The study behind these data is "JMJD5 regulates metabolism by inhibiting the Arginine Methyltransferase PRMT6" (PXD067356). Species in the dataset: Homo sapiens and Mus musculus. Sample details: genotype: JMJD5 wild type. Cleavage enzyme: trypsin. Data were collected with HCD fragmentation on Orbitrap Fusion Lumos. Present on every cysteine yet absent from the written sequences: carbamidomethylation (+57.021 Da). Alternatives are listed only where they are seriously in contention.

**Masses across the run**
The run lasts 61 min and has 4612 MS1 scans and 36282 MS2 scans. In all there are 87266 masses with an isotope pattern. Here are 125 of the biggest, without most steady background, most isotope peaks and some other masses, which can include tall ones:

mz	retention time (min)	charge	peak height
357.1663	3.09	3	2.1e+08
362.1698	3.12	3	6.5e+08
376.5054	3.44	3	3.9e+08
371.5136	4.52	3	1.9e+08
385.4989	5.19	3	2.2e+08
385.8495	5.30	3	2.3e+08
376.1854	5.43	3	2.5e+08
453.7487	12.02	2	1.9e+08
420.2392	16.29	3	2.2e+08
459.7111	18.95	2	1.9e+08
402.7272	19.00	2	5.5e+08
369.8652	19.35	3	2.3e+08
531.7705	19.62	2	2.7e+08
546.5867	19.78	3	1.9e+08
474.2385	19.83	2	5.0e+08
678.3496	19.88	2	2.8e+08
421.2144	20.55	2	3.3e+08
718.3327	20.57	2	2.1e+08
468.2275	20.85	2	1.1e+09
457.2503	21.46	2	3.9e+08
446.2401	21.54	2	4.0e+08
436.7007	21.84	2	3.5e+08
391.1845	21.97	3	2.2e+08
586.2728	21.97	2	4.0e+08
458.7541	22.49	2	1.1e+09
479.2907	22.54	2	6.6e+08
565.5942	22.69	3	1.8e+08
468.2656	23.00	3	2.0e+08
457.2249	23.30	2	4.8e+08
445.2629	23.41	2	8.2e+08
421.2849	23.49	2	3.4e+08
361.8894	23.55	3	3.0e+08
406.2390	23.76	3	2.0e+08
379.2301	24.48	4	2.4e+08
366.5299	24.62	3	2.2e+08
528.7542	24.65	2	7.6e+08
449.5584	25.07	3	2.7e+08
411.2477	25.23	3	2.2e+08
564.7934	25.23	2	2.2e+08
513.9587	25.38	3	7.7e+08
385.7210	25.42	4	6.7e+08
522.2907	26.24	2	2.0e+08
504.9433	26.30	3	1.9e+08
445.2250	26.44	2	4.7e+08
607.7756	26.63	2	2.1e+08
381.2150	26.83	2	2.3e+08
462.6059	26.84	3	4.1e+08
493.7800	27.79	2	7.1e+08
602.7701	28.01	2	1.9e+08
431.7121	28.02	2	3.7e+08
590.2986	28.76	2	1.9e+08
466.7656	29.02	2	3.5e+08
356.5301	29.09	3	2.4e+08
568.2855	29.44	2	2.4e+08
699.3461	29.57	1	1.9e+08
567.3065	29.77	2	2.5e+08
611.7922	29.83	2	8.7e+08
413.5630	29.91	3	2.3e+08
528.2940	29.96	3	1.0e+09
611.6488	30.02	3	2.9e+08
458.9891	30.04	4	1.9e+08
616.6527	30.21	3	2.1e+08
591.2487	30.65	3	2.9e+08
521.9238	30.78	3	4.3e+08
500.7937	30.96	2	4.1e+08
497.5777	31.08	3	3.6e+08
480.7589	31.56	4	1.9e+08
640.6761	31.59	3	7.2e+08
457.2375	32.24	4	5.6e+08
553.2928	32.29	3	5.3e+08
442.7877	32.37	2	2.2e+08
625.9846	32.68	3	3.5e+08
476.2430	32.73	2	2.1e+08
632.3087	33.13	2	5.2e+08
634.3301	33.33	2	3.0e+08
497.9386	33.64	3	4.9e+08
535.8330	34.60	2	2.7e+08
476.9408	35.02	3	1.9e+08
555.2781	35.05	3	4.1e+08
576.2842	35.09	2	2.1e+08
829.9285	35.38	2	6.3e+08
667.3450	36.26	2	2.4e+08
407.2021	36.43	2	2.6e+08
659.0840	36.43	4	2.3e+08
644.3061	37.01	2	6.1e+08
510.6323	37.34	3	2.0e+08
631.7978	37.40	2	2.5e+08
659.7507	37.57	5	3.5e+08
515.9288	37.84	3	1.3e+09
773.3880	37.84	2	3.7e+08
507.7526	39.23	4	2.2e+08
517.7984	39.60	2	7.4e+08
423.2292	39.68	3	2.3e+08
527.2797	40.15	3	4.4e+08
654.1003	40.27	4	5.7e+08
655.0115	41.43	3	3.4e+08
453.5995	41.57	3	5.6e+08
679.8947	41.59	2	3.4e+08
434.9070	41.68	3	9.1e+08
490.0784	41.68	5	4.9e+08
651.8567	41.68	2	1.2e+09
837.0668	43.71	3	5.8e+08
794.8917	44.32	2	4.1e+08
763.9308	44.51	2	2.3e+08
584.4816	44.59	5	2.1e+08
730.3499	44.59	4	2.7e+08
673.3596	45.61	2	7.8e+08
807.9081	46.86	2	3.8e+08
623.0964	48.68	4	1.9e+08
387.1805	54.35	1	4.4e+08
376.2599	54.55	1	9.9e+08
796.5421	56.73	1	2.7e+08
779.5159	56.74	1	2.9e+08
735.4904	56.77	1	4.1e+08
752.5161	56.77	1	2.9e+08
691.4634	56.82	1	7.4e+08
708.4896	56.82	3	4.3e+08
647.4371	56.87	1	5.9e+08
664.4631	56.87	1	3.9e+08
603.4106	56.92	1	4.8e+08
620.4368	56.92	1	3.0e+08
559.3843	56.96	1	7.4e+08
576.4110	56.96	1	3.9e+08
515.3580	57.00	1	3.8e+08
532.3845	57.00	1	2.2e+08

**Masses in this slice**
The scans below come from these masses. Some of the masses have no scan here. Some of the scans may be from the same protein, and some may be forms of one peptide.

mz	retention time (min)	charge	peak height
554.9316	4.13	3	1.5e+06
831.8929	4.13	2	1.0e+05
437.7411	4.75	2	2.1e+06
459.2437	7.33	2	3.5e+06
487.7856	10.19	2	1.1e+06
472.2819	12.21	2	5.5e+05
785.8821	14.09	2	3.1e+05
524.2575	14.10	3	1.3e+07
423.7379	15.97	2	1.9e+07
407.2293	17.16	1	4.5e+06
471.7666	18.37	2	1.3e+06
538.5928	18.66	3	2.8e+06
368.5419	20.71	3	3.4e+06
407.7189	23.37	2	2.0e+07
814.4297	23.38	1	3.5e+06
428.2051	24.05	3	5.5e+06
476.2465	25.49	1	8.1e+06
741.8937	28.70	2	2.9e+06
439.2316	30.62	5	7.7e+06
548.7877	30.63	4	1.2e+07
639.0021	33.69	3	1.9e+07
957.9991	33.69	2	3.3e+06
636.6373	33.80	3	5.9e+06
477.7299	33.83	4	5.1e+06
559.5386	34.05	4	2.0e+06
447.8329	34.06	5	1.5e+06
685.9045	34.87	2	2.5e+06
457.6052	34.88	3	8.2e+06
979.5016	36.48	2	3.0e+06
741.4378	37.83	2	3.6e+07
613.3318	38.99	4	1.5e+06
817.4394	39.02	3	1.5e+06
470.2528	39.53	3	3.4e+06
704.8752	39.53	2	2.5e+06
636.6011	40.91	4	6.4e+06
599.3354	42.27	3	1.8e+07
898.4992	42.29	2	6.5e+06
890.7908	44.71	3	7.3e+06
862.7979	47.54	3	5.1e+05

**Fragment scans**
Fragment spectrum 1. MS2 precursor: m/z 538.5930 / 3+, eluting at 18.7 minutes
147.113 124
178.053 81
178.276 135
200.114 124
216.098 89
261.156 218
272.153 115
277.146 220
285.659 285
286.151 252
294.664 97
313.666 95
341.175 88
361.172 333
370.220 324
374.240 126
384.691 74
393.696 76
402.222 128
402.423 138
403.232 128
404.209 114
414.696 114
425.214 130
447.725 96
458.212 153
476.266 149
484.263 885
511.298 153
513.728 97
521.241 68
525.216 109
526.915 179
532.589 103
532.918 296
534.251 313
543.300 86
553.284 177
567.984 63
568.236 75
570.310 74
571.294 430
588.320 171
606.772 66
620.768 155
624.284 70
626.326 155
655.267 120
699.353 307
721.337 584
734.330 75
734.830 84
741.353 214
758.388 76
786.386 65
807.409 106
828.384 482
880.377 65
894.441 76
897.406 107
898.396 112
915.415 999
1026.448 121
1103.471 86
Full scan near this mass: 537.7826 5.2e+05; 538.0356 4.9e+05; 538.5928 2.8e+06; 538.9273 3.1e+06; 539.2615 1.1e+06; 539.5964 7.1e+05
Interpreted peaks:
147.113 → y1
200.114 → b1
216.098 → internal-SQ
261.156 → y2
277.146 → b5-18^2+
286.151 → b5^2+
313.666 → y5^2+
341.175 → b6-18^2+
370.220 → b3
374.240 → y3
384.691 → b7-18^2+
393.696 → b7^2+
414.696 → y7^2+
458.212 → y8^2+
484.263 → b4
511.298 → y4
513.728 → y9-17^2+
532.589 → parent-18^3+
532.918 → parent-17^3+
543.300 → a5
553.284 → b5-18
571.294 → b5
620.768 → b11^2+
626.326 → y5
699.353 → b6
734.330 → b13^2+
734.830 → b13^2+ iso1
741.353 → y6
758.388 → a7
786.386 → b7
828.384 → y7
897.406 → y8-18
898.396 → y8-17
915.415 → y8
1026.448 → y9-17
1103.471 → b10
Ranked matches:
1. (carb)-RGLNSQSSDDHLNK - 0.90

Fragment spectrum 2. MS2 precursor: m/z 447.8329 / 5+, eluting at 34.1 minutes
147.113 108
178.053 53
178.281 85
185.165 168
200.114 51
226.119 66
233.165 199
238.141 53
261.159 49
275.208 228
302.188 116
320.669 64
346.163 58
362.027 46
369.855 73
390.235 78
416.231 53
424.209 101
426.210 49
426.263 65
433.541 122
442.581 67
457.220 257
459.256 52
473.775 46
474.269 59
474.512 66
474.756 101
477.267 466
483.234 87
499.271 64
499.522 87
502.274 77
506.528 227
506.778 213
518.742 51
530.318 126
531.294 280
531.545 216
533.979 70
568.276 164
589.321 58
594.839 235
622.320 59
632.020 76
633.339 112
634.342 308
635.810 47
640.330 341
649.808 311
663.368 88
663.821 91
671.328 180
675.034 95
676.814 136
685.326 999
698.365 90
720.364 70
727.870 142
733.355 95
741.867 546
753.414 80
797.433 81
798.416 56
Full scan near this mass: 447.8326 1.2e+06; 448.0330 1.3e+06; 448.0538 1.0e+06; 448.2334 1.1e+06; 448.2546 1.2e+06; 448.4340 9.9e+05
Interpreted peaks:
147.113 → y1
200.114 → b1
275.208 → y2
320.669 → y5^2+
346.163 → b8^3+
390.235 → y3
426.210 → b3
433.541 → b10^3+
457.220 → b11^3+
459.256 → y4-18
477.267 → y4
483.234 → b4
518.742 → b8^2+
568.276 → b9^2+
622.320 → y5-18
640.330 → y5
649.808 → b10^2+
676.814 → b11-17^2+
685.326 → b11^2+
733.355 → b12-17^2+
741.867 → b12^2+
753.414 → y6
798.416 → b13^2+
Ranked matches:
1. (carb)-RPEGMHREVYALLYSDKK - 0.85

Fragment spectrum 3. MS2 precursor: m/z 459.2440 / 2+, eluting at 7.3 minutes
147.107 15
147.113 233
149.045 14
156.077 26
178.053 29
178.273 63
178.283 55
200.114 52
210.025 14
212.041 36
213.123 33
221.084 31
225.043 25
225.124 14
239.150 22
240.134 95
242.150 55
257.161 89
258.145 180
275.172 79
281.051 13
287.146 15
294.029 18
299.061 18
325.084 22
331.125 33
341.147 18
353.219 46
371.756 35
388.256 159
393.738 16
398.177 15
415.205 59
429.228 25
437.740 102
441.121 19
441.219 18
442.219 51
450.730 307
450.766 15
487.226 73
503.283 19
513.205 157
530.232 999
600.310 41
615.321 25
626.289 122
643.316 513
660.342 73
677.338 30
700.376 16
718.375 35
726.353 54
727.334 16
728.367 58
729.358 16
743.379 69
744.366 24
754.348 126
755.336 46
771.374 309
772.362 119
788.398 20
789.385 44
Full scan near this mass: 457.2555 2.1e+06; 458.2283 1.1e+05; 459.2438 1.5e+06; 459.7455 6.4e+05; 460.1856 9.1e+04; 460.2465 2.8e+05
Interpreted peaks:
147.113 → y1
200.114 → b1
242.150 → internal-LQ
257.161 → y2-18
258.145 → y2-17
275.172 → y2
287.146 → b2
331.125 → internal-SQD
388.256 → y3
398.177 → b3-17
415.205 → b3
450.730 → parent-17^2+
503.283 → y4
513.205 → b4-17
530.232 → b4
615.321 → a5
626.289 → b5-17
643.316 → b5
718.375 → y6
743.379 → a6
754.348 → b6-17
771.374 → b6
Ranked matches:
1. (carb)-RSQDLQK - 0.90

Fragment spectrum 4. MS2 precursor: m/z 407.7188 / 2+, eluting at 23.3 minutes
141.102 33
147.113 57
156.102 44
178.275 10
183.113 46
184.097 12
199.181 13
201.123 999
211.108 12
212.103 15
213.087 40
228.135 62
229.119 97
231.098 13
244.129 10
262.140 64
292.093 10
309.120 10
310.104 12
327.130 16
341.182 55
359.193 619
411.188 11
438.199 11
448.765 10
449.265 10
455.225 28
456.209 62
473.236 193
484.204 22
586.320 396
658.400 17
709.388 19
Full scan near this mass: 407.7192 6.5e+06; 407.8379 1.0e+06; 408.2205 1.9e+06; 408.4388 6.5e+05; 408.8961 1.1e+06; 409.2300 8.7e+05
Interpreted peaks:
147.113 → y1
201.123 → a2
211.108 → b2-18
212.103 → internal-NP
213.087 → internal-PD
228.135 → internal-IN
229.119 → b2
244.129 → y2-18
262.140 → y2
327.130 → internal-NPD
341.182 → y3-18
359.193 → y3
455.225 → y4-18
456.209 → y4-17
473.236 → y4
586.320 → y5
Ranked matches:
1. DIINPDK - 0.99

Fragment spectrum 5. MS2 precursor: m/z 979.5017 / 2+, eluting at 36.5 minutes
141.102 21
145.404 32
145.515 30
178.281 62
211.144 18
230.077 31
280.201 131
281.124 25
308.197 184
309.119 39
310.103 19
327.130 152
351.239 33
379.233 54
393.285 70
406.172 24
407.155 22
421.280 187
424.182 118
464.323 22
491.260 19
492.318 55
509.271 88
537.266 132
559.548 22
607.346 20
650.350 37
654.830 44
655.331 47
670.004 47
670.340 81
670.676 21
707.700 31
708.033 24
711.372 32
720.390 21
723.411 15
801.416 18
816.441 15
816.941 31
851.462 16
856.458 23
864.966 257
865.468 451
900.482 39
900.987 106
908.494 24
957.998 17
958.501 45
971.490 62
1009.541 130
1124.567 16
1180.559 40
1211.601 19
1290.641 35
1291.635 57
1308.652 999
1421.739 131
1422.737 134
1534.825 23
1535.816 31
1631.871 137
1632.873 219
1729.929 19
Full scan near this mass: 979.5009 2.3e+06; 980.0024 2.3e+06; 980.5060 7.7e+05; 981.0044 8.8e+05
Interpreted peaks:
211.144 → internal-PL
230.077 → b2
308.197 → internal-PPL
309.119 → b3-18
327.130 → b3
379.233 → internal-APPL
406.172 → b4-18
421.280 → internal-PPLL
424.182 → b4
509.271 → a5
537.266 → b5
650.350 → b6
654.830 → y12^2+
655.331 → y12^2+ iso1
711.372 → y13^2+
723.411 → y6
816.441 → y15^2+
856.458 → y16-17^2+
864.966 → y16^2+
865.468 → y16^2+ iso1
900.482 → y17^2+
908.494 → y8
1009.541 → y9
1124.567 → y10
1211.601 → y11
1290.641 → y12-18
1291.635 → y12-17
1308.652 → y12
1421.739 → y13
1422.737 → y13 iso1
1534.825 → y14
1535.816 → y14 iso1
1631.871 → y15
1632.873 → y15 iso1
Ranked matches:
1. (carb)-DAPPLLPSDTGQGYRTVK - 0.85

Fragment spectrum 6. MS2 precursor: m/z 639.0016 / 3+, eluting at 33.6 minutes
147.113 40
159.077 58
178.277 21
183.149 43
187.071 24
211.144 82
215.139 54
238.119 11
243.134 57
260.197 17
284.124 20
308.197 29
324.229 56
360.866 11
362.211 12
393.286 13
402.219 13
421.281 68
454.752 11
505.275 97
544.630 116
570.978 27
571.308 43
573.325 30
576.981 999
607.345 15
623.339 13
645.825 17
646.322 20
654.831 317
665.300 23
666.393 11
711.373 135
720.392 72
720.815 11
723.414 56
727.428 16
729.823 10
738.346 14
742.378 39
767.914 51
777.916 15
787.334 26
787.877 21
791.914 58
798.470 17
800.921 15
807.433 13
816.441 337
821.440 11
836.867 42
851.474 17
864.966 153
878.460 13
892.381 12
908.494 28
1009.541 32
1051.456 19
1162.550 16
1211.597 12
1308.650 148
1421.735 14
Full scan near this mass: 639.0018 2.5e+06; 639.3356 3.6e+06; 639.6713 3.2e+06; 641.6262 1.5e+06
Against scan 5, the neutral mass is about 43.01 Da lighter. Shared peaks include scan 5's y9, y11, y12, y12^2+, y13, y13^2+, y15^2+ and y16^2+. Moved by the same mass: that scan's b2 to 187.071, b3 to 284.124, b6 to 607.345.
Interpreted peaks:
147.113 → y1
159.077 → a2
183.149 → internal-PL-28
187.071 → b2
211.144 → internal-PL
284.124 → b3
308.197 → internal-PPL
324.229 → internal-PLL
362.211 → y6^2+
421.281 → internal-PPLL
454.752 → y8^2+
505.275 → y9^2+
544.630 → y15^3+
576.981 → y16^3+
607.345 → b6
623.339 → internal-PLLPSD
645.825 → y12-18^2+
646.322 → y12-17^2+
654.831 → y12^2+
666.393 → y5
711.373 → y13^2+
723.414 → y6
767.914 → y14^2+
807.433 → y15-18^2+
816.441 → y15^2+
851.474 → y7
864.966 → y16^2+
908.494 → y8
1009.541 → y9
1211.597 → y11
1308.650 → y12
1421.735 → y13
Ranked matches:
1. DAPPLLPSDTGQGYRTVK - 0.99

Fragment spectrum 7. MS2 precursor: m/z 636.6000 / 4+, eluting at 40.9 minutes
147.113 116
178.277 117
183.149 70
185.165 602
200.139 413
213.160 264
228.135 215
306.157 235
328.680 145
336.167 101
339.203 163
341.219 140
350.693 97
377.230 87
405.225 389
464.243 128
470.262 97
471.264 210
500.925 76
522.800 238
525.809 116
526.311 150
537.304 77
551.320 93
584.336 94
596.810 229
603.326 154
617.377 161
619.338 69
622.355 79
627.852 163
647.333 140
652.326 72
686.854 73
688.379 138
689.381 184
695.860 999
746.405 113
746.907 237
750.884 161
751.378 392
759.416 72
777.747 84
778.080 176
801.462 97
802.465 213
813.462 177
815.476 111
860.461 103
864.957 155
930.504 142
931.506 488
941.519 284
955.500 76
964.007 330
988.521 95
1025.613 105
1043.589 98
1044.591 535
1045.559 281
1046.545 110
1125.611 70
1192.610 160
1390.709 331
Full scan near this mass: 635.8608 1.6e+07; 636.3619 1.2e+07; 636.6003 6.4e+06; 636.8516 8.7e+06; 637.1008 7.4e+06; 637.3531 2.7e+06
Interpreted peaks:
147.113 → y1
185.165 → a2
213.160 → b2
306.157 → internal-PAH
339.203 → internal-PIQ
405.225 → internal-VPAH
464.243 → y14^3+
537.304 → internal-PTPIQ
596.810 → y12^2+
603.326 → internal-PAHVPT
617.377 → b6
622.355 → y6
647.333 → y13^2+
686.854 → y14-18^2+
695.860 → y14^2+
750.884 → y15-18^2+
751.378 → y15-17^2+
759.416 → y7
777.747 → y23^3+
778.080 → y23^3+ iso1
815.476 → b8
860.461 → y8
864.957 → y17^2+
931.506 → y9
955.500 → y19-17^2+
964.007 → y19^2+
988.521 → y10
1025.613 → b10
1192.610 → y12
1390.709 → y14
Ranked matches:
1. IVPAHVPTPIQPTFGGATHSAFGLK - 0.98
Probable second peptide in the scan: NLLEIHGSLFK (2+, m/z 635.86): b2 228.135, b3 341.219, b4 470.262, y5 551.320, y6 688.379, y7 801.462, y8 930.504, y9 1043.589

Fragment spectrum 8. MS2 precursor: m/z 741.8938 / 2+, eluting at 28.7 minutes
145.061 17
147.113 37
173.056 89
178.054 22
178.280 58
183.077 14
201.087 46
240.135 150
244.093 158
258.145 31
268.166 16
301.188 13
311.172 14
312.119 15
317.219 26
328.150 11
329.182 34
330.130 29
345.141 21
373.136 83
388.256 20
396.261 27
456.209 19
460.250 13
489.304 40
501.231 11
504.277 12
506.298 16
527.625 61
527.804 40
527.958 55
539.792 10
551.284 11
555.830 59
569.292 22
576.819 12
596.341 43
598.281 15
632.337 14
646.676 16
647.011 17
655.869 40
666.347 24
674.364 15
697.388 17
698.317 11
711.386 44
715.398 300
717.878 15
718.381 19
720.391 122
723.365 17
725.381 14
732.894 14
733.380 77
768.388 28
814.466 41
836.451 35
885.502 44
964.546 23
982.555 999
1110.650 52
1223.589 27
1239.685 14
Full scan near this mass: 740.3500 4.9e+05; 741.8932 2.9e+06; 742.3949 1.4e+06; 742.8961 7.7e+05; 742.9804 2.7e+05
Interpreted peaks:
145.061 → a1
147.113 → y1
173.056 → b1
183.077 → internal-AE-18
201.087 → internal-AE
240.135 → internal-EK-18
244.093 → b2
258.145 → internal-EK
268.166 → internal-PAV
311.172 → internal-AEK-18
317.219 → y3
328.150 → internal-PET
329.182 → internal-AEK
345.141 → a3
373.136 → b3
388.256 → y4
396.261 → internal-KPAV
456.209 → internal-PETAG
489.304 → y5
501.231 → b4
555.830 → y11^2+
569.292 → internal-PETAGI
598.281 → b5
655.869 → y13^2+
697.388 → y7-18
715.398 → y7
732.894 → parent-18^2+
733.380 → parent-17^2+
768.388 → b7
814.466 → y8
885.502 → y9
964.546 → y10-18
982.555 → y10
1110.650 → y11
1223.589 → b12
1239.685 → y12
Ranked matches:
1. (carb)-EAEKPAVPETAGIK - 0.90

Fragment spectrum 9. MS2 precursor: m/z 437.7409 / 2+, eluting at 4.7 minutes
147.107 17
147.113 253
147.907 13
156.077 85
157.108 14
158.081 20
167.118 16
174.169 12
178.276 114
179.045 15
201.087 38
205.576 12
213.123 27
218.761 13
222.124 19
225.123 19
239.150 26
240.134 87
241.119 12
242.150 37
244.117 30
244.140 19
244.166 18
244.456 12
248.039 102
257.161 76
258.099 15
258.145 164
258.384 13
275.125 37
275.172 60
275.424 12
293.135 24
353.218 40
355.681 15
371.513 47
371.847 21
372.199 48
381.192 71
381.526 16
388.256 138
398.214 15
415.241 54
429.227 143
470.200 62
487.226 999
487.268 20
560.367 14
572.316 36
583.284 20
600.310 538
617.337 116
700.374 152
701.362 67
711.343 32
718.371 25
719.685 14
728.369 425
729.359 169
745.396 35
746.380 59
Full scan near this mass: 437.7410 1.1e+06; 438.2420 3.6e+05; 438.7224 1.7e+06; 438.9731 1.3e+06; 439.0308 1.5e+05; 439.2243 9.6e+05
Against scan 3, the neutral mass is about 43.01 Da lighter. The peaks in common include scan 3's y1, y2, y3 and y6. Shifted by that mass: that scan's b2 to 244.140, b3 to 372.199, b4 to 487.226, b5 to 600.310, b6 to 728.369.
Interpreted peaks:
147.113 → y1
242.150 → internal-LQ
244.117 → b4^2+
244.140 → b2
257.161 → y2-18
258.145 → y2-17
275.172 → y2
355.681 → b6-18^2+
372.199 → b3
388.256 → y3
429.227 → parent-17^2+
470.200 → b4-17
487.226 → b4
572.316 → a5
583.284 → b5-17
600.310 → b5
700.374 → a6
711.343 → b6-17
718.371 → y6
728.369 → b6
Ranked matches:
1. RSQDLQK - 0.99

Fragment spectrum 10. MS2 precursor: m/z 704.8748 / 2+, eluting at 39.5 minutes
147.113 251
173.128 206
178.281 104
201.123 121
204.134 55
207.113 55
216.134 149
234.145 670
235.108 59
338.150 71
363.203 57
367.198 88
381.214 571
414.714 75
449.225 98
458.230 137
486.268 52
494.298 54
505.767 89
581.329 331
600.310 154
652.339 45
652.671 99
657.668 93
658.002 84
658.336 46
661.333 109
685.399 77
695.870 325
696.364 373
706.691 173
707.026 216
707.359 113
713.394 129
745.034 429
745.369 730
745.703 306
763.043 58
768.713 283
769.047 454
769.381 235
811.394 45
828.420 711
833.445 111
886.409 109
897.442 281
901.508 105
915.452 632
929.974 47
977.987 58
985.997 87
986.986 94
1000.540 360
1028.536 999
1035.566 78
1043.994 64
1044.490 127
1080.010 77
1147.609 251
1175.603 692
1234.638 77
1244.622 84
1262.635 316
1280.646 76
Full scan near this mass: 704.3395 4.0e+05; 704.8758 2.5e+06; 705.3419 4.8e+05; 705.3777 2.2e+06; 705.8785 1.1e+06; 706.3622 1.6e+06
Interpreted peaks:
147.113 → y1
173.128 → internal-SL-28
201.123 → internal-SL
207.113 → internal-FS-28
216.134 → y2-18
234.145 → y2
235.108 → internal-FS
363.203 → y3-18
381.214 → y3
414.714 → b7^2+
449.225 → b8-18^2+
458.230 → b8^2+
486.268 → b4
494.298 → y4
505.767 → b9-18^2+
581.329 → y5
600.310 → b5
685.399 → a6
695.870 → parent-18^2+
713.394 → b6
811.394 → b7-17
828.420 → b7
897.442 → b8-18
915.452 → b8
1000.540 → a9
1028.536 → b9
1147.609 → a10
1175.603 → b10
1234.638 → y11-18
1244.622 → b11-18
1262.635 → b11
Ranked matches:
1. RESLNIDSIFSK - 0.99

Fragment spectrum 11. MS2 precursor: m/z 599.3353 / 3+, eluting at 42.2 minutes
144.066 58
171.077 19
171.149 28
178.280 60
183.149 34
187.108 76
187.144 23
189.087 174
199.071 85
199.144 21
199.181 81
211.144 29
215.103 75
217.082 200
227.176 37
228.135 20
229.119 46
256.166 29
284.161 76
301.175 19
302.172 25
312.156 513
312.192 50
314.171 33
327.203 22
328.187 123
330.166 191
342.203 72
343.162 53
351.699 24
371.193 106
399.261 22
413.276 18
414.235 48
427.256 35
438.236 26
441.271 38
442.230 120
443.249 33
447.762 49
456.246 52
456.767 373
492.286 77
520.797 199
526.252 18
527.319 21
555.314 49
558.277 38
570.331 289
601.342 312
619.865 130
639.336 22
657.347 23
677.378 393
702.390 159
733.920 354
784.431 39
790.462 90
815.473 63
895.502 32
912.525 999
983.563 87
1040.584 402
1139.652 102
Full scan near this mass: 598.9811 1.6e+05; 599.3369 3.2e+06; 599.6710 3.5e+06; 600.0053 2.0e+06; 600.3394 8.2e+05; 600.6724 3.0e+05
Interpreted peaks:
171.149 → internal-VV-28
183.149 → internal-PL-28
187.108 → internal-DV-28
189.087 → a2
199.071 → b2-18
199.144 → internal-VV
199.181 → internal-II-28
211.144 → internal-PL
215.103 → internal-DV
217.082 → b2
227.176 → internal-II
228.135 → internal-VGA
229.119 → internal-ID
256.166 → internal-VVG
301.175 → y5^2+
302.172 → a3
312.156 → b3-18
312.192 → internal-PLT
314.171 → internal-DVV
327.203 → internal-VVGA
328.187 → internal-IDV
330.166 → b3
342.203 → internal-IID
351.699 → y6^2+
371.193 → internal-DVVG
427.256 → internal-IDVV
441.271 → internal-IIDV
443.249 → b4
447.762 → y8-18^2+
456.767 → y8^2+
492.286 → y9^2+
520.797 → y10^2+
558.277 → b5
570.331 → y11^2+
601.342 → y5
619.865 → y12^2+
639.336 → b6-18
657.347 → b6
677.378 → y13^2+
702.390 → y6
733.920 → y14^2+
790.462 → y15^2+
815.473 → y7
895.502 → y8-17
912.525 → y8
983.563 → y9
1040.584 → y10
1139.652 → y11
Ranked matches:
1. DTIIDVVGAPLTPNSRK - 0.99

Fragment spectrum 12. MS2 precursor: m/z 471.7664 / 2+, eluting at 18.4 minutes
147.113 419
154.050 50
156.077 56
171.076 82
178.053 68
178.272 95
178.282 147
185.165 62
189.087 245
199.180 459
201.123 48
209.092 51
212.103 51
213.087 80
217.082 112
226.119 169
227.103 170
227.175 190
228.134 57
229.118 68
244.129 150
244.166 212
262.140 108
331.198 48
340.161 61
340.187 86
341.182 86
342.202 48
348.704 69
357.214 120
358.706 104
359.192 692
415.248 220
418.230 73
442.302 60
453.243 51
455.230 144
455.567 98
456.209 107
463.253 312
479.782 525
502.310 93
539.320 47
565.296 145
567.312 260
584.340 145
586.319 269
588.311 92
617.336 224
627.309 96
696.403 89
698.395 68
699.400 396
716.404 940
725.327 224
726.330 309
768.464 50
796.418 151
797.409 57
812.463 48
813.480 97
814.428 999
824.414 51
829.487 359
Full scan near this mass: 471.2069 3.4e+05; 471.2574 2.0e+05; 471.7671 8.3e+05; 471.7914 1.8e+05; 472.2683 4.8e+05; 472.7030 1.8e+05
Relative to scan 4, the neutral mass is about 128.10 Da heavier. The peaks in common include that scan's y1, y2, y3 and y5. Moved by the same mass: scan 4's b2 to 357.214 (b3 here).
Interpreted peaks:
147.113 → y1
199.180 → internal-II-28
201.123 → internal-DI-28
212.103 → internal-NP
213.087 → internal-PD
226.119 → b2-18
227.103 → b2-17
227.175 → internal-II
228.134 → internal-IN
229.118 → internal-DI
244.129 → b2
262.140 → y2
340.187 → b3-17
341.182 → y3-18
342.202 → internal-DII
357.214 → b3
359.192 → y3
456.209 → y4-17
463.253 → parent-17^2+
567.312 → b5-17
584.340 → b5
586.319 → y5
699.400 → y6
796.418 → b7
797.409 → y7-17
814.428 → y7
Ranked matches:
1. KDIINPDK - 0.99

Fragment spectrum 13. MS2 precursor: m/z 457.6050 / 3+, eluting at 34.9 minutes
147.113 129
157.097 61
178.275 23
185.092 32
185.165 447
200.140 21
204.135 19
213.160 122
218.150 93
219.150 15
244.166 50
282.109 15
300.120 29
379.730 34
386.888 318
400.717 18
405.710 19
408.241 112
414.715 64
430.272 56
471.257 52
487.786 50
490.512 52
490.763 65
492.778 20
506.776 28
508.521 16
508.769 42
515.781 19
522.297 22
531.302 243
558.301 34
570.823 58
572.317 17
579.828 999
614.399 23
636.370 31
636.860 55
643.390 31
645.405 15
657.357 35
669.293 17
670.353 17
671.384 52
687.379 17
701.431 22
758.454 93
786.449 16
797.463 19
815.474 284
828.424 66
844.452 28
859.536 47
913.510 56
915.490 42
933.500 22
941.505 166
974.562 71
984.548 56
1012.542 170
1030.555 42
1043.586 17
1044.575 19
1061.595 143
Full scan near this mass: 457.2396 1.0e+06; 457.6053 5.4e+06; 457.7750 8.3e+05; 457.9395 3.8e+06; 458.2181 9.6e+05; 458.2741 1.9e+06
Interpreted peaks:
147.113 → y1
157.097 → internal-PS-28
185.092 → internal-PS
185.165 → a2
200.140 → y2-18
213.160 → b2
218.150 → y2
282.109 → internal-PSD-18
300.120 → internal-PSD
386.888 → y11^3+
430.272 → y8^2+
487.786 → y9^2+
522.297 → y10-18^2+
531.302 → y10^2+
570.823 → y11-18^2+
579.828 → y11^2+
636.370 → y12^2+
645.405 → y6
670.353 → internal-PSDTLR
859.536 → y8
974.562 → y9
1043.586 → y10-18
1044.575 → y10-17
1061.595 → y10
Ranked matches:
1. VLPSDTLRSALAK - 0.99

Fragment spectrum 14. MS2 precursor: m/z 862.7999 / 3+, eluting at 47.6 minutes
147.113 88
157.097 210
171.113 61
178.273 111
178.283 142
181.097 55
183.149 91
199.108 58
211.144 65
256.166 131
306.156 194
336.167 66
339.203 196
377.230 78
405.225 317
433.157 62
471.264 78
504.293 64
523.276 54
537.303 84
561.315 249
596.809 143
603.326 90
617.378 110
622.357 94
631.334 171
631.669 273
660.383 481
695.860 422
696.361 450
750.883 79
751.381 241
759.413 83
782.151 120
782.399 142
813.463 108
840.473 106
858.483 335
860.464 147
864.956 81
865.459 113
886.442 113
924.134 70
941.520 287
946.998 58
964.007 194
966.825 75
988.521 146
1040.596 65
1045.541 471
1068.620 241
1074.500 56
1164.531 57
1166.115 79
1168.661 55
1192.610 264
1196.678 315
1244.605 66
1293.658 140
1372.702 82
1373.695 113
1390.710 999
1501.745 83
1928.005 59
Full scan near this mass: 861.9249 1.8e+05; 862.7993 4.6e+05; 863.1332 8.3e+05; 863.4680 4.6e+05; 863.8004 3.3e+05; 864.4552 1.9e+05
Against scan 7, this peptide measures about 43.01 Da heavier. Recurring here: scan 7's y8, y10, y12, y12^2+, y14, y14^2+, y17^2+ and y19^2+. Moved by the same mass: that scan's b2 to 256.166, b6 to 660.383, b8 to 858.483, b10 to 1068.620.
Interpreted peaks:
147.113 → y1
157.097 → b1
171.113 → internal-GL
181.097 → internal-PT-18
183.149 → internal-PI-28
199.108 → internal-PT
211.144 → internal-PI
256.166 → b2
306.156 → internal-PAH
339.203 → internal-PIQ
405.225 → internal-VPAH
523.276 → y11^2+
537.303 → internal-PTPIQ
561.315 → b5
596.809 → y12^2+
603.326 → internal-PAHVPT
622.357 → y6
660.383 → b6
695.860 → y14^2+
696.361 → y14^2+ iso1
750.883 → y15-18^2+
751.381 → y15-17^2+
759.413 → y7
840.473 → b8-18
858.483 → b8
860.464 → y8
864.956 → y17^2+
865.459 → y17^2+ iso1
964.007 → y19^2+
988.521 → y10
1045.541 → y11
1068.620 → b10
1166.115 → y23^2+
1192.610 → y12
1196.678 → b11
1293.658 → y13
1372.702 → y14-18
1373.695 → y14-17
1390.710 → y14
1501.745 → y15-17
Ranked matches:
1. (carb)-IVPAHVPTPIQPTFGGATHSAFGLK - 0.85

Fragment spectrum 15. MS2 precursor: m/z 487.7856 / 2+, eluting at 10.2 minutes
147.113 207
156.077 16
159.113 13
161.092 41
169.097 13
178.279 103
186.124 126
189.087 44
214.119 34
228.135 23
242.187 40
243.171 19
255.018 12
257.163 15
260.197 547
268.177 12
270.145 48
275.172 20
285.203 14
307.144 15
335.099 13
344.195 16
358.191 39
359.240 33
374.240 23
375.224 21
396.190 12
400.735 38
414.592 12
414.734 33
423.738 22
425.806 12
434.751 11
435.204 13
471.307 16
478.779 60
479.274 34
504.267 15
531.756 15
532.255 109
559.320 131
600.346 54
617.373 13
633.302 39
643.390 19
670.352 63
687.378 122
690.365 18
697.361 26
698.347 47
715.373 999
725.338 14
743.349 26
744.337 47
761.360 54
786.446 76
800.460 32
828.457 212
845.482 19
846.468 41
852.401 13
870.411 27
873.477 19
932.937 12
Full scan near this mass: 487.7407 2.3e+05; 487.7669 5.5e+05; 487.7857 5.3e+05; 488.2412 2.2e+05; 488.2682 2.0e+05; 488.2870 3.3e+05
Interpreted peaks:
147.113 → y1
242.187 → y2-18
243.171 → y2-17
260.197 → y2
268.177 → b2-17
285.203 → b2
358.191 → b6^2+
375.224 → y3
414.734 → b7^2+
423.738 → y7^2+
471.307 → b4
478.779 → parent-18^2+
479.274 → parent-17^2+
504.267 → y4
600.346 → b5
690.365 → y6
697.361 → b6-18
698.347 → b6-17
715.373 → b6
800.460 → a7
828.457 → b7
846.468 → y7
Ranked matches:
1. KRSVEDLK - 0.99
Probable second peptide in the scan: TSVQGQVQK (2+, m/z 487.77): b2 189.087, y2 275.172, y3 374.240, y5 559.320, y6 687.378, y7 786.446, y8 873.477

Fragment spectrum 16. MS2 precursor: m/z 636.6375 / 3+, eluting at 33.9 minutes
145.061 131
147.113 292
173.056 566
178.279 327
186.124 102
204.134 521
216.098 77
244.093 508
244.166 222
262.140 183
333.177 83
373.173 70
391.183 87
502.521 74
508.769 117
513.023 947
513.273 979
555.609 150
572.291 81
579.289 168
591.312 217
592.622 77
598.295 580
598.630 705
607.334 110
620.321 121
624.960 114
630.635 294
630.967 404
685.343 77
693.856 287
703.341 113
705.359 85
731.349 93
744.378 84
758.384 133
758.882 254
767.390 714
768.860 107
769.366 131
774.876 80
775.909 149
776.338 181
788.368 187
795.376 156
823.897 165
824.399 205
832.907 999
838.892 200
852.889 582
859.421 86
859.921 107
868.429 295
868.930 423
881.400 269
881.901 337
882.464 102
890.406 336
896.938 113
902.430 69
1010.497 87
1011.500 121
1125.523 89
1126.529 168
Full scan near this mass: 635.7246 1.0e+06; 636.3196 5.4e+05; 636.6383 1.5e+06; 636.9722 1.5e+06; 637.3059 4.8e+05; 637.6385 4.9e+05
Interpreted peaks:
145.061 → a2
147.113 → y1
173.056 → b2
186.124 → y2-18
204.134 → y2
216.098 → a3
244.093 → b3
333.177 → y3
555.609 → y13^3+
579.289 → y14^3+
598.295 → y15^3+
598.630 → y15^3+ iso1
620.321 → y10^2+
630.635 → parent-18^3+
630.967 → parent-17^3+
685.343 → y11-17^2+
693.856 → y11^2+
758.384 → y12-18^2+
758.882 → y12-17^2+
767.390 → y12^2+
788.368 → b13^2+
823.897 → y13-18^2+
824.399 → y13-17^2+
832.907 → y13^2+
852.889 → b14^2+
859.421 → y14-18^2+
859.921 → y14-17^2+
868.429 → y14^2+
868.930 → y14^2+ iso1
881.400 → b15^2+
881.901 → b15^2+ iso1
896.938 → y15^2+
Ranked matches:
1. DGAMFFHWRRAAEEGK - 0.99

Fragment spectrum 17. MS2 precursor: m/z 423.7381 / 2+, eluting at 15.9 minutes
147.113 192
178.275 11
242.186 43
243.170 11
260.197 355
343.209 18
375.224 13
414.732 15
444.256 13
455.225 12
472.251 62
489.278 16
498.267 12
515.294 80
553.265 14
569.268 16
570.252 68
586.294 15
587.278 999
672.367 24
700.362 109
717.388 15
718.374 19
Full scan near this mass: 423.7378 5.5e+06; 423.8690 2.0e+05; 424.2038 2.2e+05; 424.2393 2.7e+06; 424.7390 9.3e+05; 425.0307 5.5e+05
Compared with scan 15, the neutral mass is about 128.10 Da lighter. The peaks in common include scan 15's y1, y2 and y3. Shifted by that mass: that scan's b4 to 343.209 (b3 here), b5 to 472.251 (b4 here), b6 to 587.278 (b5 here), b7 to 700.362 (b6 here).
Interpreted peaks:
147.113 → y1
242.186 → y2-18
243.170 → y2-17
260.197 → y2
343.209 → b3
375.224 → y3
414.732 → parent-18^2+
444.256 → a4
455.225 → b4-17
472.251 → b4
569.268 → b5-18
570.252 → b5-17
587.278 → b5
672.367 → a6
700.362 → b6
Ranked matches:
1. RSVEDLK - 0.99

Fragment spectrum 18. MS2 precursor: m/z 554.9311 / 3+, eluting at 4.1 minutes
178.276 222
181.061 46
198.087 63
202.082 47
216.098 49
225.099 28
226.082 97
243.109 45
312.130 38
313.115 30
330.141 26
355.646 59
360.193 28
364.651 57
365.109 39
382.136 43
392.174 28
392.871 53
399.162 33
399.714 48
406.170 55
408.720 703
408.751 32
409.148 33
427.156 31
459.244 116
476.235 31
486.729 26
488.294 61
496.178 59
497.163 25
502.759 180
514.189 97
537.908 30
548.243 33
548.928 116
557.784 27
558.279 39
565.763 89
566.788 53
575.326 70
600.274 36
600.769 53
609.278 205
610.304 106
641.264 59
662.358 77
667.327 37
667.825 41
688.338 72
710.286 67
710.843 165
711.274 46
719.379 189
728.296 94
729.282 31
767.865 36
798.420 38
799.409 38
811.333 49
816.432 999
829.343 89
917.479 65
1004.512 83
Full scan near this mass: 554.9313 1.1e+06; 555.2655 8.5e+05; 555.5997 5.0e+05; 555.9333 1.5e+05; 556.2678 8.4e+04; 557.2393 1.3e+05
Interpreted peaks:
198.087 → internal-SQ-18
202.082 → internal-NS
216.098 → internal-SQ
225.099 → b2-18
226.082 → b2-17
243.109 → b2
312.130 → b3-18
313.115 → b3-17
330.141 → b3
360.193 → y7^2+
399.714 → y8-18^2+
408.720 → y8^2+
427.156 → b4-17
459.244 → y9^2+
488.294 → y4
502.759 → y10^2+
514.189 → b5-17
548.928 → parent-18^3+
557.784 → y11-18^2+
558.279 → y11-17^2+
566.788 → y11^2+
575.326 → y5
610.304 → y12^2+
641.264 → b6-18
662.358 → y6
667.327 → y13^2+
667.825 → y13^2+ iso1
710.843 → y14^2+
719.379 → y7
728.296 → b7-18
729.282 → b7-17
767.865 → y15^2+
798.420 → y8-18
799.409 → y8-17
816.432 → y8
829.343 → b8-18
917.479 → y9
1004.512 → y10
Ranked matches:
1. QNSNSQSTPGSSGQRK - 0.99

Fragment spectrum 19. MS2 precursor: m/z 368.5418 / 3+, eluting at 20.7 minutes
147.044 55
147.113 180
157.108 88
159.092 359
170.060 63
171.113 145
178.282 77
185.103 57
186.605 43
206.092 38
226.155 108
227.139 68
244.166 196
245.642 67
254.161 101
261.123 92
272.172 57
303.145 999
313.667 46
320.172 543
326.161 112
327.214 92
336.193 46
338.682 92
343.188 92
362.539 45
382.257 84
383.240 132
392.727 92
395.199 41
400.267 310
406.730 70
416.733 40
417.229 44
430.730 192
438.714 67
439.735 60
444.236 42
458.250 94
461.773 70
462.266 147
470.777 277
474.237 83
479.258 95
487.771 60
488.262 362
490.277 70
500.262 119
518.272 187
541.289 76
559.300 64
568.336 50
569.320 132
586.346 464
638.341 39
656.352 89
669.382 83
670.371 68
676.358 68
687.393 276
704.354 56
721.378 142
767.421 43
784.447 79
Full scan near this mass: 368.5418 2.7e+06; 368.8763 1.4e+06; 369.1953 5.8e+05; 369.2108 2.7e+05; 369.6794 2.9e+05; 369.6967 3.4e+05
Interpreted peaks:
147.113 → y1
159.092 → imm W
226.155 → y2-18
227.139 → y2-17
244.166 → y2
254.161 → internal-RP
303.145 → b2-17
320.172 → b2
343.188 → internal-WR
362.539 → parent-18^3+
382.257 → y3-18
383.240 → y3-17
392.727 → y6^2+
400.267 → y3
417.229 → b3
430.730 → b6^2+
444.236 → internal-TWR
461.773 → y7-18^2+
462.266 → y7-17^2+
470.777 → y7^2+
479.258 → b7^2+
490.277 → a4
500.262 → b4-18
518.272 → b4
541.289 → internal-RPTW
568.336 → y4-18
569.320 → y4-17
586.346 → y4
638.341 → internal-PTWRP
669.382 → y5-18
670.371 → y5-17
676.358 → a5
687.393 → y5
704.354 → b5
767.421 → y6-17
784.447 → y6
Ranked matches:
1. YRPTWRPK - 0.99

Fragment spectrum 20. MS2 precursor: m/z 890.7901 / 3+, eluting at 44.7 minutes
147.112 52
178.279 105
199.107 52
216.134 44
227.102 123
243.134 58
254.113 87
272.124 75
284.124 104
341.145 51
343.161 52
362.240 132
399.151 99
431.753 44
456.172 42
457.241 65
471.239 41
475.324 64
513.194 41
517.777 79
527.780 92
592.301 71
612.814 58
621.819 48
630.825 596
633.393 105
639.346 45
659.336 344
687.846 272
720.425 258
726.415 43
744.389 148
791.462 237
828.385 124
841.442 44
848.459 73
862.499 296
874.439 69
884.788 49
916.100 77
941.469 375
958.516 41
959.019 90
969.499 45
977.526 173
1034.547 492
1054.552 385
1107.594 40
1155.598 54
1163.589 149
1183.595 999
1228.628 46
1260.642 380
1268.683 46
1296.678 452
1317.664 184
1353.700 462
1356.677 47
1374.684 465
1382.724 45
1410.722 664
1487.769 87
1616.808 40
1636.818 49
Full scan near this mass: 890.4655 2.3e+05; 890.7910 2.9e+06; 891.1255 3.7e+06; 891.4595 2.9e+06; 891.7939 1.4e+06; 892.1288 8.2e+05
Interpreted peaks:
147.112 → y1
199.107 → internal-PE-28
216.134 → internal-SK
227.102 → internal-PE
243.134 → internal-LE
254.113 → b3-18
272.124 → b3
284.124 → internal-GPE
341.145 → internal-GGPE
343.161 → b4
362.240 → y3
399.151 → internal-PEGD
431.753 → y9^2+
471.239 → b9^2+
475.324 → y4
517.777 → y11^2+
527.780 → b10^2+
592.301 → b11^2+
621.819 → y13-18^2+
630.825 → y13^2+
633.393 → y6
659.336 → y14^2+
687.846 → y15^2+
720.425 → y7
744.389 → y16^2+
791.462 → y8
828.385 → b8
862.499 → y9
884.788 → parent-18^3+
941.469 → b9
977.526 → y10
1034.547 → y11
1054.552 → b10
1155.598 → y23-18^2+
1163.589 → y12
1183.595 → b11
1228.628 → y25^2+
1260.642 → y13
1268.683 → a12
1296.678 → b12
1317.664 → y14
1353.700 → b13
1356.677 → y15-18
1374.684 → y15
1382.724 → a14
1410.722 → b14
1487.769 → y16
1616.808 → y17
1636.818 → b16
Ranked matches:
1. (ac)-ATGADVRDILELGGPEGDAASGTISKK - 0.99

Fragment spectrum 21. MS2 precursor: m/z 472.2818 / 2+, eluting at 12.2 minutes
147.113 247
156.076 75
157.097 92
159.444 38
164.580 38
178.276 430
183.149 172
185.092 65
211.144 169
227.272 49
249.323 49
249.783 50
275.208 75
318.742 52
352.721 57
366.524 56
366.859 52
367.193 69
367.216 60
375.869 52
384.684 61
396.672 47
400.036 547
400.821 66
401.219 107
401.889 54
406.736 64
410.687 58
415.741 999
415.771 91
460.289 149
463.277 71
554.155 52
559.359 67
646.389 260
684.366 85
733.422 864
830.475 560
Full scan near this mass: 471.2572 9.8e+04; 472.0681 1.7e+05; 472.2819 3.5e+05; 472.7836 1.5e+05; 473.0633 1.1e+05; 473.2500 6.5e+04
Interpreted peaks:
147.113 → y1
157.097 → internal-VG
183.149 → a2
185.092 → internal-PS
211.144 → b2
275.208 → y2
367.216 → y7^2+
406.736 → y8-18^2+
415.741 → y8^2+
460.289 → y4
463.277 → parent-18^2+
559.359 → y5
646.389 → y6
733.422 → y7
830.475 → y8
Ranked matches:
1. LPSSVGQKK - 0.99

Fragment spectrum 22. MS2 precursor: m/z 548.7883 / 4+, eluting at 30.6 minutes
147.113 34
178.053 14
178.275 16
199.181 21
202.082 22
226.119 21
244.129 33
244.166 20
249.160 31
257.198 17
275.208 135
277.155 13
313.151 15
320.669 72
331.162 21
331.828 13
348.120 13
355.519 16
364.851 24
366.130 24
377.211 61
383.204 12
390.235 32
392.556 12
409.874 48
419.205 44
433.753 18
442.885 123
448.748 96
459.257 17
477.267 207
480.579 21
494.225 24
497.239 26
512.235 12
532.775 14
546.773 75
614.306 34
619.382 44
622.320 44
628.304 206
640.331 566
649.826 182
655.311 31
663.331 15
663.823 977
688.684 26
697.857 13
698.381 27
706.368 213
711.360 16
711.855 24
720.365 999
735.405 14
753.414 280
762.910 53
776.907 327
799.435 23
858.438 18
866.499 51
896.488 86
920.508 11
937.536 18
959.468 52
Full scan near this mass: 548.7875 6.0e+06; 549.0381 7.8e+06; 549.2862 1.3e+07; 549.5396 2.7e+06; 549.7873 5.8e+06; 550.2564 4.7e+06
Relative to scan 2, this peptide measures about 43.00 Da lighter. The peaks in common include scan 2's y1, y2, y3, y4, y5, y5^2+ and y6. Moved by the same mass, divided by the ion's charge: scan 2's b3 to 383.204, b8^2+ to 497.239, b8^3+ to 331.828, b9^2+ to 546.773, b10^2+ to 628.304.
Interpreted peaks:
147.113 → y1
244.129 → internal-DK
249.160 → internal-LY-28
257.198 → y2-18
275.208 → y2
277.155 → internal-LY
313.151 → internal-SDK-18
320.669 → y5^2+
331.162 → internal-SDK
331.828 → b8^3+
348.120 → internal-YSD-18
364.851 → b9^3+
366.130 → internal-YSD
377.211 → y6^2+
383.204 → b3
390.235 → y3
419.205 → b10^3+
433.753 → y7^2+
442.885 → b11^3+
459.257 → y4-18
477.267 → y4
480.579 → b12^3+
494.225 → internal-YSDK
497.239 → b8^2+
546.773 → b9^2+
622.320 → y5-18
628.304 → b10^2+
640.331 → y5
655.311 → b11-17^2+
663.823 → b11^2+
711.360 → b12-18^2+
711.855 → b12-17^2+
720.365 → b12^2+
735.405 → y6-18
753.414 → y6
776.907 → b13^2+
858.438 → b14^2+
866.499 → y7
920.508 → y8-17
937.536 → y8
959.468 → b16^2+
Ranked matches:
1. RPEGMHREVYALLYSDKK - 0.99

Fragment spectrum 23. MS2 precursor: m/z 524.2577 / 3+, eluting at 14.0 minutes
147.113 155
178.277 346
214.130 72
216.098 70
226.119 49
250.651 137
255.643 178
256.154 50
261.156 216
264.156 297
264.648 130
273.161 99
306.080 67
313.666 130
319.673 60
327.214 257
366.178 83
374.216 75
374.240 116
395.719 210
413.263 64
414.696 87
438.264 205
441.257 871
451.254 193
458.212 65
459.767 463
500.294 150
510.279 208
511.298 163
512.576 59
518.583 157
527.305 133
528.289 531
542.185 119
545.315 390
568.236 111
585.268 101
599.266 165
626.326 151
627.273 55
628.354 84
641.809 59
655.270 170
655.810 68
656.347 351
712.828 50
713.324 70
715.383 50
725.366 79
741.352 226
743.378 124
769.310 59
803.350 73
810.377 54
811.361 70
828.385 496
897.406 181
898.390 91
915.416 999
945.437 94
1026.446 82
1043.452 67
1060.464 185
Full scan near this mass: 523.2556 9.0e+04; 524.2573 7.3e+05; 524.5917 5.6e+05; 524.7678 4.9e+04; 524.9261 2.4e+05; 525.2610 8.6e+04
Compared with scan 1, the neutral mass is about 43.01 Da lighter. Shared peaks include that scan's y4, y5, y5^2+, y6, y7, y7^2+, y8 and y8^2+. Shifted by that mass, divided by the ion's charge: that scan's b3 to 327.214, b4 to 441.257, b5 to 528.289, b5^2+ to 264.648, b6 to 656.347.
Interpreted peaks:
147.113 → y1
214.130 → b2
216.098 → internal-SQ
255.643 → b5-18^2+
256.154 → y4^2+
261.156 → y2
264.648 → b5^2+
313.666 → y5^2+
319.673 → b6-18^2+
327.214 → b3
366.178 → internal-DHL
374.240 → y3
413.263 → a4
414.696 → y7^2+
441.257 → b4
458.212 → y8^2+
500.294 → a5
510.279 → b5-18
511.298 → y4
518.583 → parent-17^3+
528.289 → b5
599.266 → b11^2+
626.326 → y5
628.354 → a6
655.810 → b12^2+
656.347 → b6
712.828 → b13^2+
713.324 → b13^2+ iso1
715.383 → a7
725.366 → b7-18
741.352 → y6
743.378 → b7
810.377 → y7-18
811.361 → y7-17
828.385 → y7
897.406 → y8-18
898.390 → y8-17
915.416 → y8
945.437 → b9
1026.446 → y9-17
1060.464 → b10
Ranked matches:
1. RGLNSQSSDDHLNK - 0.99

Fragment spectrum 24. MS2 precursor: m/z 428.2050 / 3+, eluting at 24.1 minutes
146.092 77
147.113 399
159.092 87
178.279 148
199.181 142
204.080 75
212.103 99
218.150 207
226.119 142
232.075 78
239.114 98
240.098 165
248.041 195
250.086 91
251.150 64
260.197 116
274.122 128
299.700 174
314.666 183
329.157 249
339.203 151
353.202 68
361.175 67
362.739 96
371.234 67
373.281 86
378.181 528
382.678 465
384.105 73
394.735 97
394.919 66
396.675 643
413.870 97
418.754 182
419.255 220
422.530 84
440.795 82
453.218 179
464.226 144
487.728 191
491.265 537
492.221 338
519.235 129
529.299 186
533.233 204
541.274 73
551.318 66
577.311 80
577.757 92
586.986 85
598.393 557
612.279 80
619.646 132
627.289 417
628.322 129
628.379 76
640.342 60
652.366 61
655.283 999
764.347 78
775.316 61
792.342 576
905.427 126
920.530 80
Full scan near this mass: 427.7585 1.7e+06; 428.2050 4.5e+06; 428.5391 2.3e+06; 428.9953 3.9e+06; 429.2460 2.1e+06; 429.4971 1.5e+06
Interpreted peaks:
147.113 → y1
204.080 → internal-CA-28
218.150 → y2
232.075 → internal-CA
251.150 → internal-HI
274.122 → internal-IC
314.666 → y5^2+
329.157 → b2
378.181 → y3
396.675 → b5^2+
422.530 → parent-17^3+
453.218 → b6^2+
464.226 → a3
491.265 → y4
492.221 → b3
533.233 → b7^2+
627.289 → a4
628.322 → y5
655.283 → b4
764.347 → a5
775.316 → b5-17
792.342 → b5
905.427 → b6
Ranked matches:
1. (carb)-ERYYHICAK - 0.55

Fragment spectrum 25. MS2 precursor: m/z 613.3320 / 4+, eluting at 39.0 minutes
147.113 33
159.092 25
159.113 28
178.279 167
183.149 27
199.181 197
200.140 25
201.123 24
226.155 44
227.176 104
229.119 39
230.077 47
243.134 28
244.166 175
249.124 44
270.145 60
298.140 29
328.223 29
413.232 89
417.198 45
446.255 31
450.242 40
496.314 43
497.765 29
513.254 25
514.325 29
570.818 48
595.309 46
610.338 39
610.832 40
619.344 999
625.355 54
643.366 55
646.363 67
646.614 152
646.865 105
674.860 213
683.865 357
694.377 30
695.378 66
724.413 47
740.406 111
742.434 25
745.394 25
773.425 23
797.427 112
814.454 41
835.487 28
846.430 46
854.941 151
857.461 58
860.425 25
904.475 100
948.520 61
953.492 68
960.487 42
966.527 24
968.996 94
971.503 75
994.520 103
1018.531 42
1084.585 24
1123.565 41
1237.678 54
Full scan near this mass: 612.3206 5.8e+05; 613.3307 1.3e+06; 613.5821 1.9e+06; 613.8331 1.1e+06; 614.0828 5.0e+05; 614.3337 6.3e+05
Interpreted peaks:
147.113 → y1
199.181 → a2
201.123 → internal-VE-28
226.155 → y2-18
227.176 → b2
229.119 → internal-VE
230.077 → internal-DN
243.134 → internal-IE
244.166 → y2
328.223 → b3
413.232 → y11^3+
417.198 → internal-TSVE
496.314 → b5-18
514.325 → b5
570.818 → y10^2+
610.338 → y11-18^2+
610.832 → y11-17^2+
619.344 → y11^2+
625.355 → b6-18
643.366 → b6
674.860 → y12-18^2+
683.865 → y12^2+
740.406 → y13^2+
742.434 → b7
797.427 → y14^2+
835.487 → y7
846.430 → y15-17^2+
854.941 → y15^2+
857.461 → b8
904.475 → y16^2+
953.492 → b9-18
960.487 → y17-17^2+
968.996 → y17^2+
971.503 → b9
1018.531 → y18^2+
1084.585 → b10
1237.678 → y11
Ranked matches:
1. LLTSVEVDNIEPSAFHRQGLPK - 0.99

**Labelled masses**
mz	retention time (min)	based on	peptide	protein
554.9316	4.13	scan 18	QNSNSQSTPGSSGQRK	POM121C (or a close relative)
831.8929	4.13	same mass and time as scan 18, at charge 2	QNSNSQSTPGSSGQRK	POM121C (or a close relative)
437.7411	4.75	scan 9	RSQDLQK	DMAP1
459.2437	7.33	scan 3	(carb)-RSQDLQK	DMAP1
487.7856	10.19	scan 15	KRSVEDLK	DMAP1
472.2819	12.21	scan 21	LPSSVGQKK	DMAP1
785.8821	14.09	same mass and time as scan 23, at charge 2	RGLNSQSSDDHLNK	POM121C (or a close relative)
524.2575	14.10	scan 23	RGLNSQSSDDHLNK	POM121C (or a close relative)
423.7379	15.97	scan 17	RSVEDLK	DMAP1
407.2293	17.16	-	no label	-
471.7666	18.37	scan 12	KDIINPDK	DMAP1
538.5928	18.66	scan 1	(carb)-RGLNSQSSDDHLNK	POM121C (or a close relative)
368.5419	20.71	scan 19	YRPTWRPK	USP54
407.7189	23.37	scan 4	DIINPDK	DMAP1
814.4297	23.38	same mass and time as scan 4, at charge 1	DIINPDK	DMAP1
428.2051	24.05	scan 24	(carb)-ERYYHICAK (uncertain)	DMAP1, if the peptide is right
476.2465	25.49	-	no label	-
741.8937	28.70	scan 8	(carb)-EAEKPAVPETAGIK	DMAP1
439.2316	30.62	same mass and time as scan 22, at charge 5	RPEGMHREVYALLYSDKK	DMAP1
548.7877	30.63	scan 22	RPEGMHREVYALLYSDKK	DMAP1
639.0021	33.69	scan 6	DAPPLLPSDTGQGYRTVK	DMAP1
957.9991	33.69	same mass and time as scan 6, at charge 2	DAPPLLPSDTGQGYRTVK	DMAP1
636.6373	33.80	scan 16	DGAMFFHWRRAAEEGK	DMAP1
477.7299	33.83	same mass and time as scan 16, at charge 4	DGAMFFHWRRAAEEGK	DMAP1
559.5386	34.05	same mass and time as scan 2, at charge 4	(carb)-RPEGMHREVYALLYSDKK	DMAP1
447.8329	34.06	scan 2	(carb)-RPEGMHREVYALLYSDKK	DMAP1
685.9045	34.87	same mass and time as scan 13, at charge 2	VLPSDTLRSALAK	USP54
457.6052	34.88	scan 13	VLPSDTLRSALAK	USP54
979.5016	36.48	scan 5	(carb)-DAPPLLPSDTGQGYRTVK	DMAP1
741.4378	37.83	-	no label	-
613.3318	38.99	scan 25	LLTSVEVDNIEPSAFHRQGLPK	USP54
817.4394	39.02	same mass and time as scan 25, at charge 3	LLTSVEVDNIEPSAFHRQGLPK	USP54
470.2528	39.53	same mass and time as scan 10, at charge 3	RESLNIDSIFSK	USP54
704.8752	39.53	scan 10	RESLNIDSIFSK	USP54
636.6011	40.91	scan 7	IVPAHVPTPIQPTFGGATHSAFGLK	POM121C (or a close relative)
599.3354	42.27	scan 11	DTIIDVVGAPLTPNSRK	DMAP1
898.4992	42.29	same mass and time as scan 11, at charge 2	DTIIDVVGAPLTPNSRK	DMAP1
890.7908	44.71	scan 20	(ac)-ATGADVRDILELGGPEGDAASGTISKK	DMAP1
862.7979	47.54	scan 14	(carb)-IVPAHVPTPIQPTFGGATHSAFGLK	POM121C (or a close relative)

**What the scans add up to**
- Scans 1, 7, 14, 18 and 23: 3 peptides of Nuclear envelope pore membrane protein POM 121C (POM121C, A8CG34). These scans cover residues 351-364, 467-482 and 996-1020 of its 1229 residues. Each could also come from a close relative.
- Scans 2, 3, 4, 5, 6, 8, 9, 11, 12, 15, 16, 17, 20, 21 and 22: 12 peptides of DNA methyltransferase 1-associated protein 1 (DMAP1, Q9NPF5). These scans cover residues 2-35, 49-84, 107-122, 185-192, 264-270, 298-311, 329-337 and 434-450 of its 467 residues. Scan 24 may belong here too.
- Scans 10, 13, 19 and 25: 4 peptides of Ubiquitin carboxyl-terminal hydrolase 54 (USP54, Q70EL1). These scans cover residues 93-105, 572-591 and 955-976 of its 1684 residues.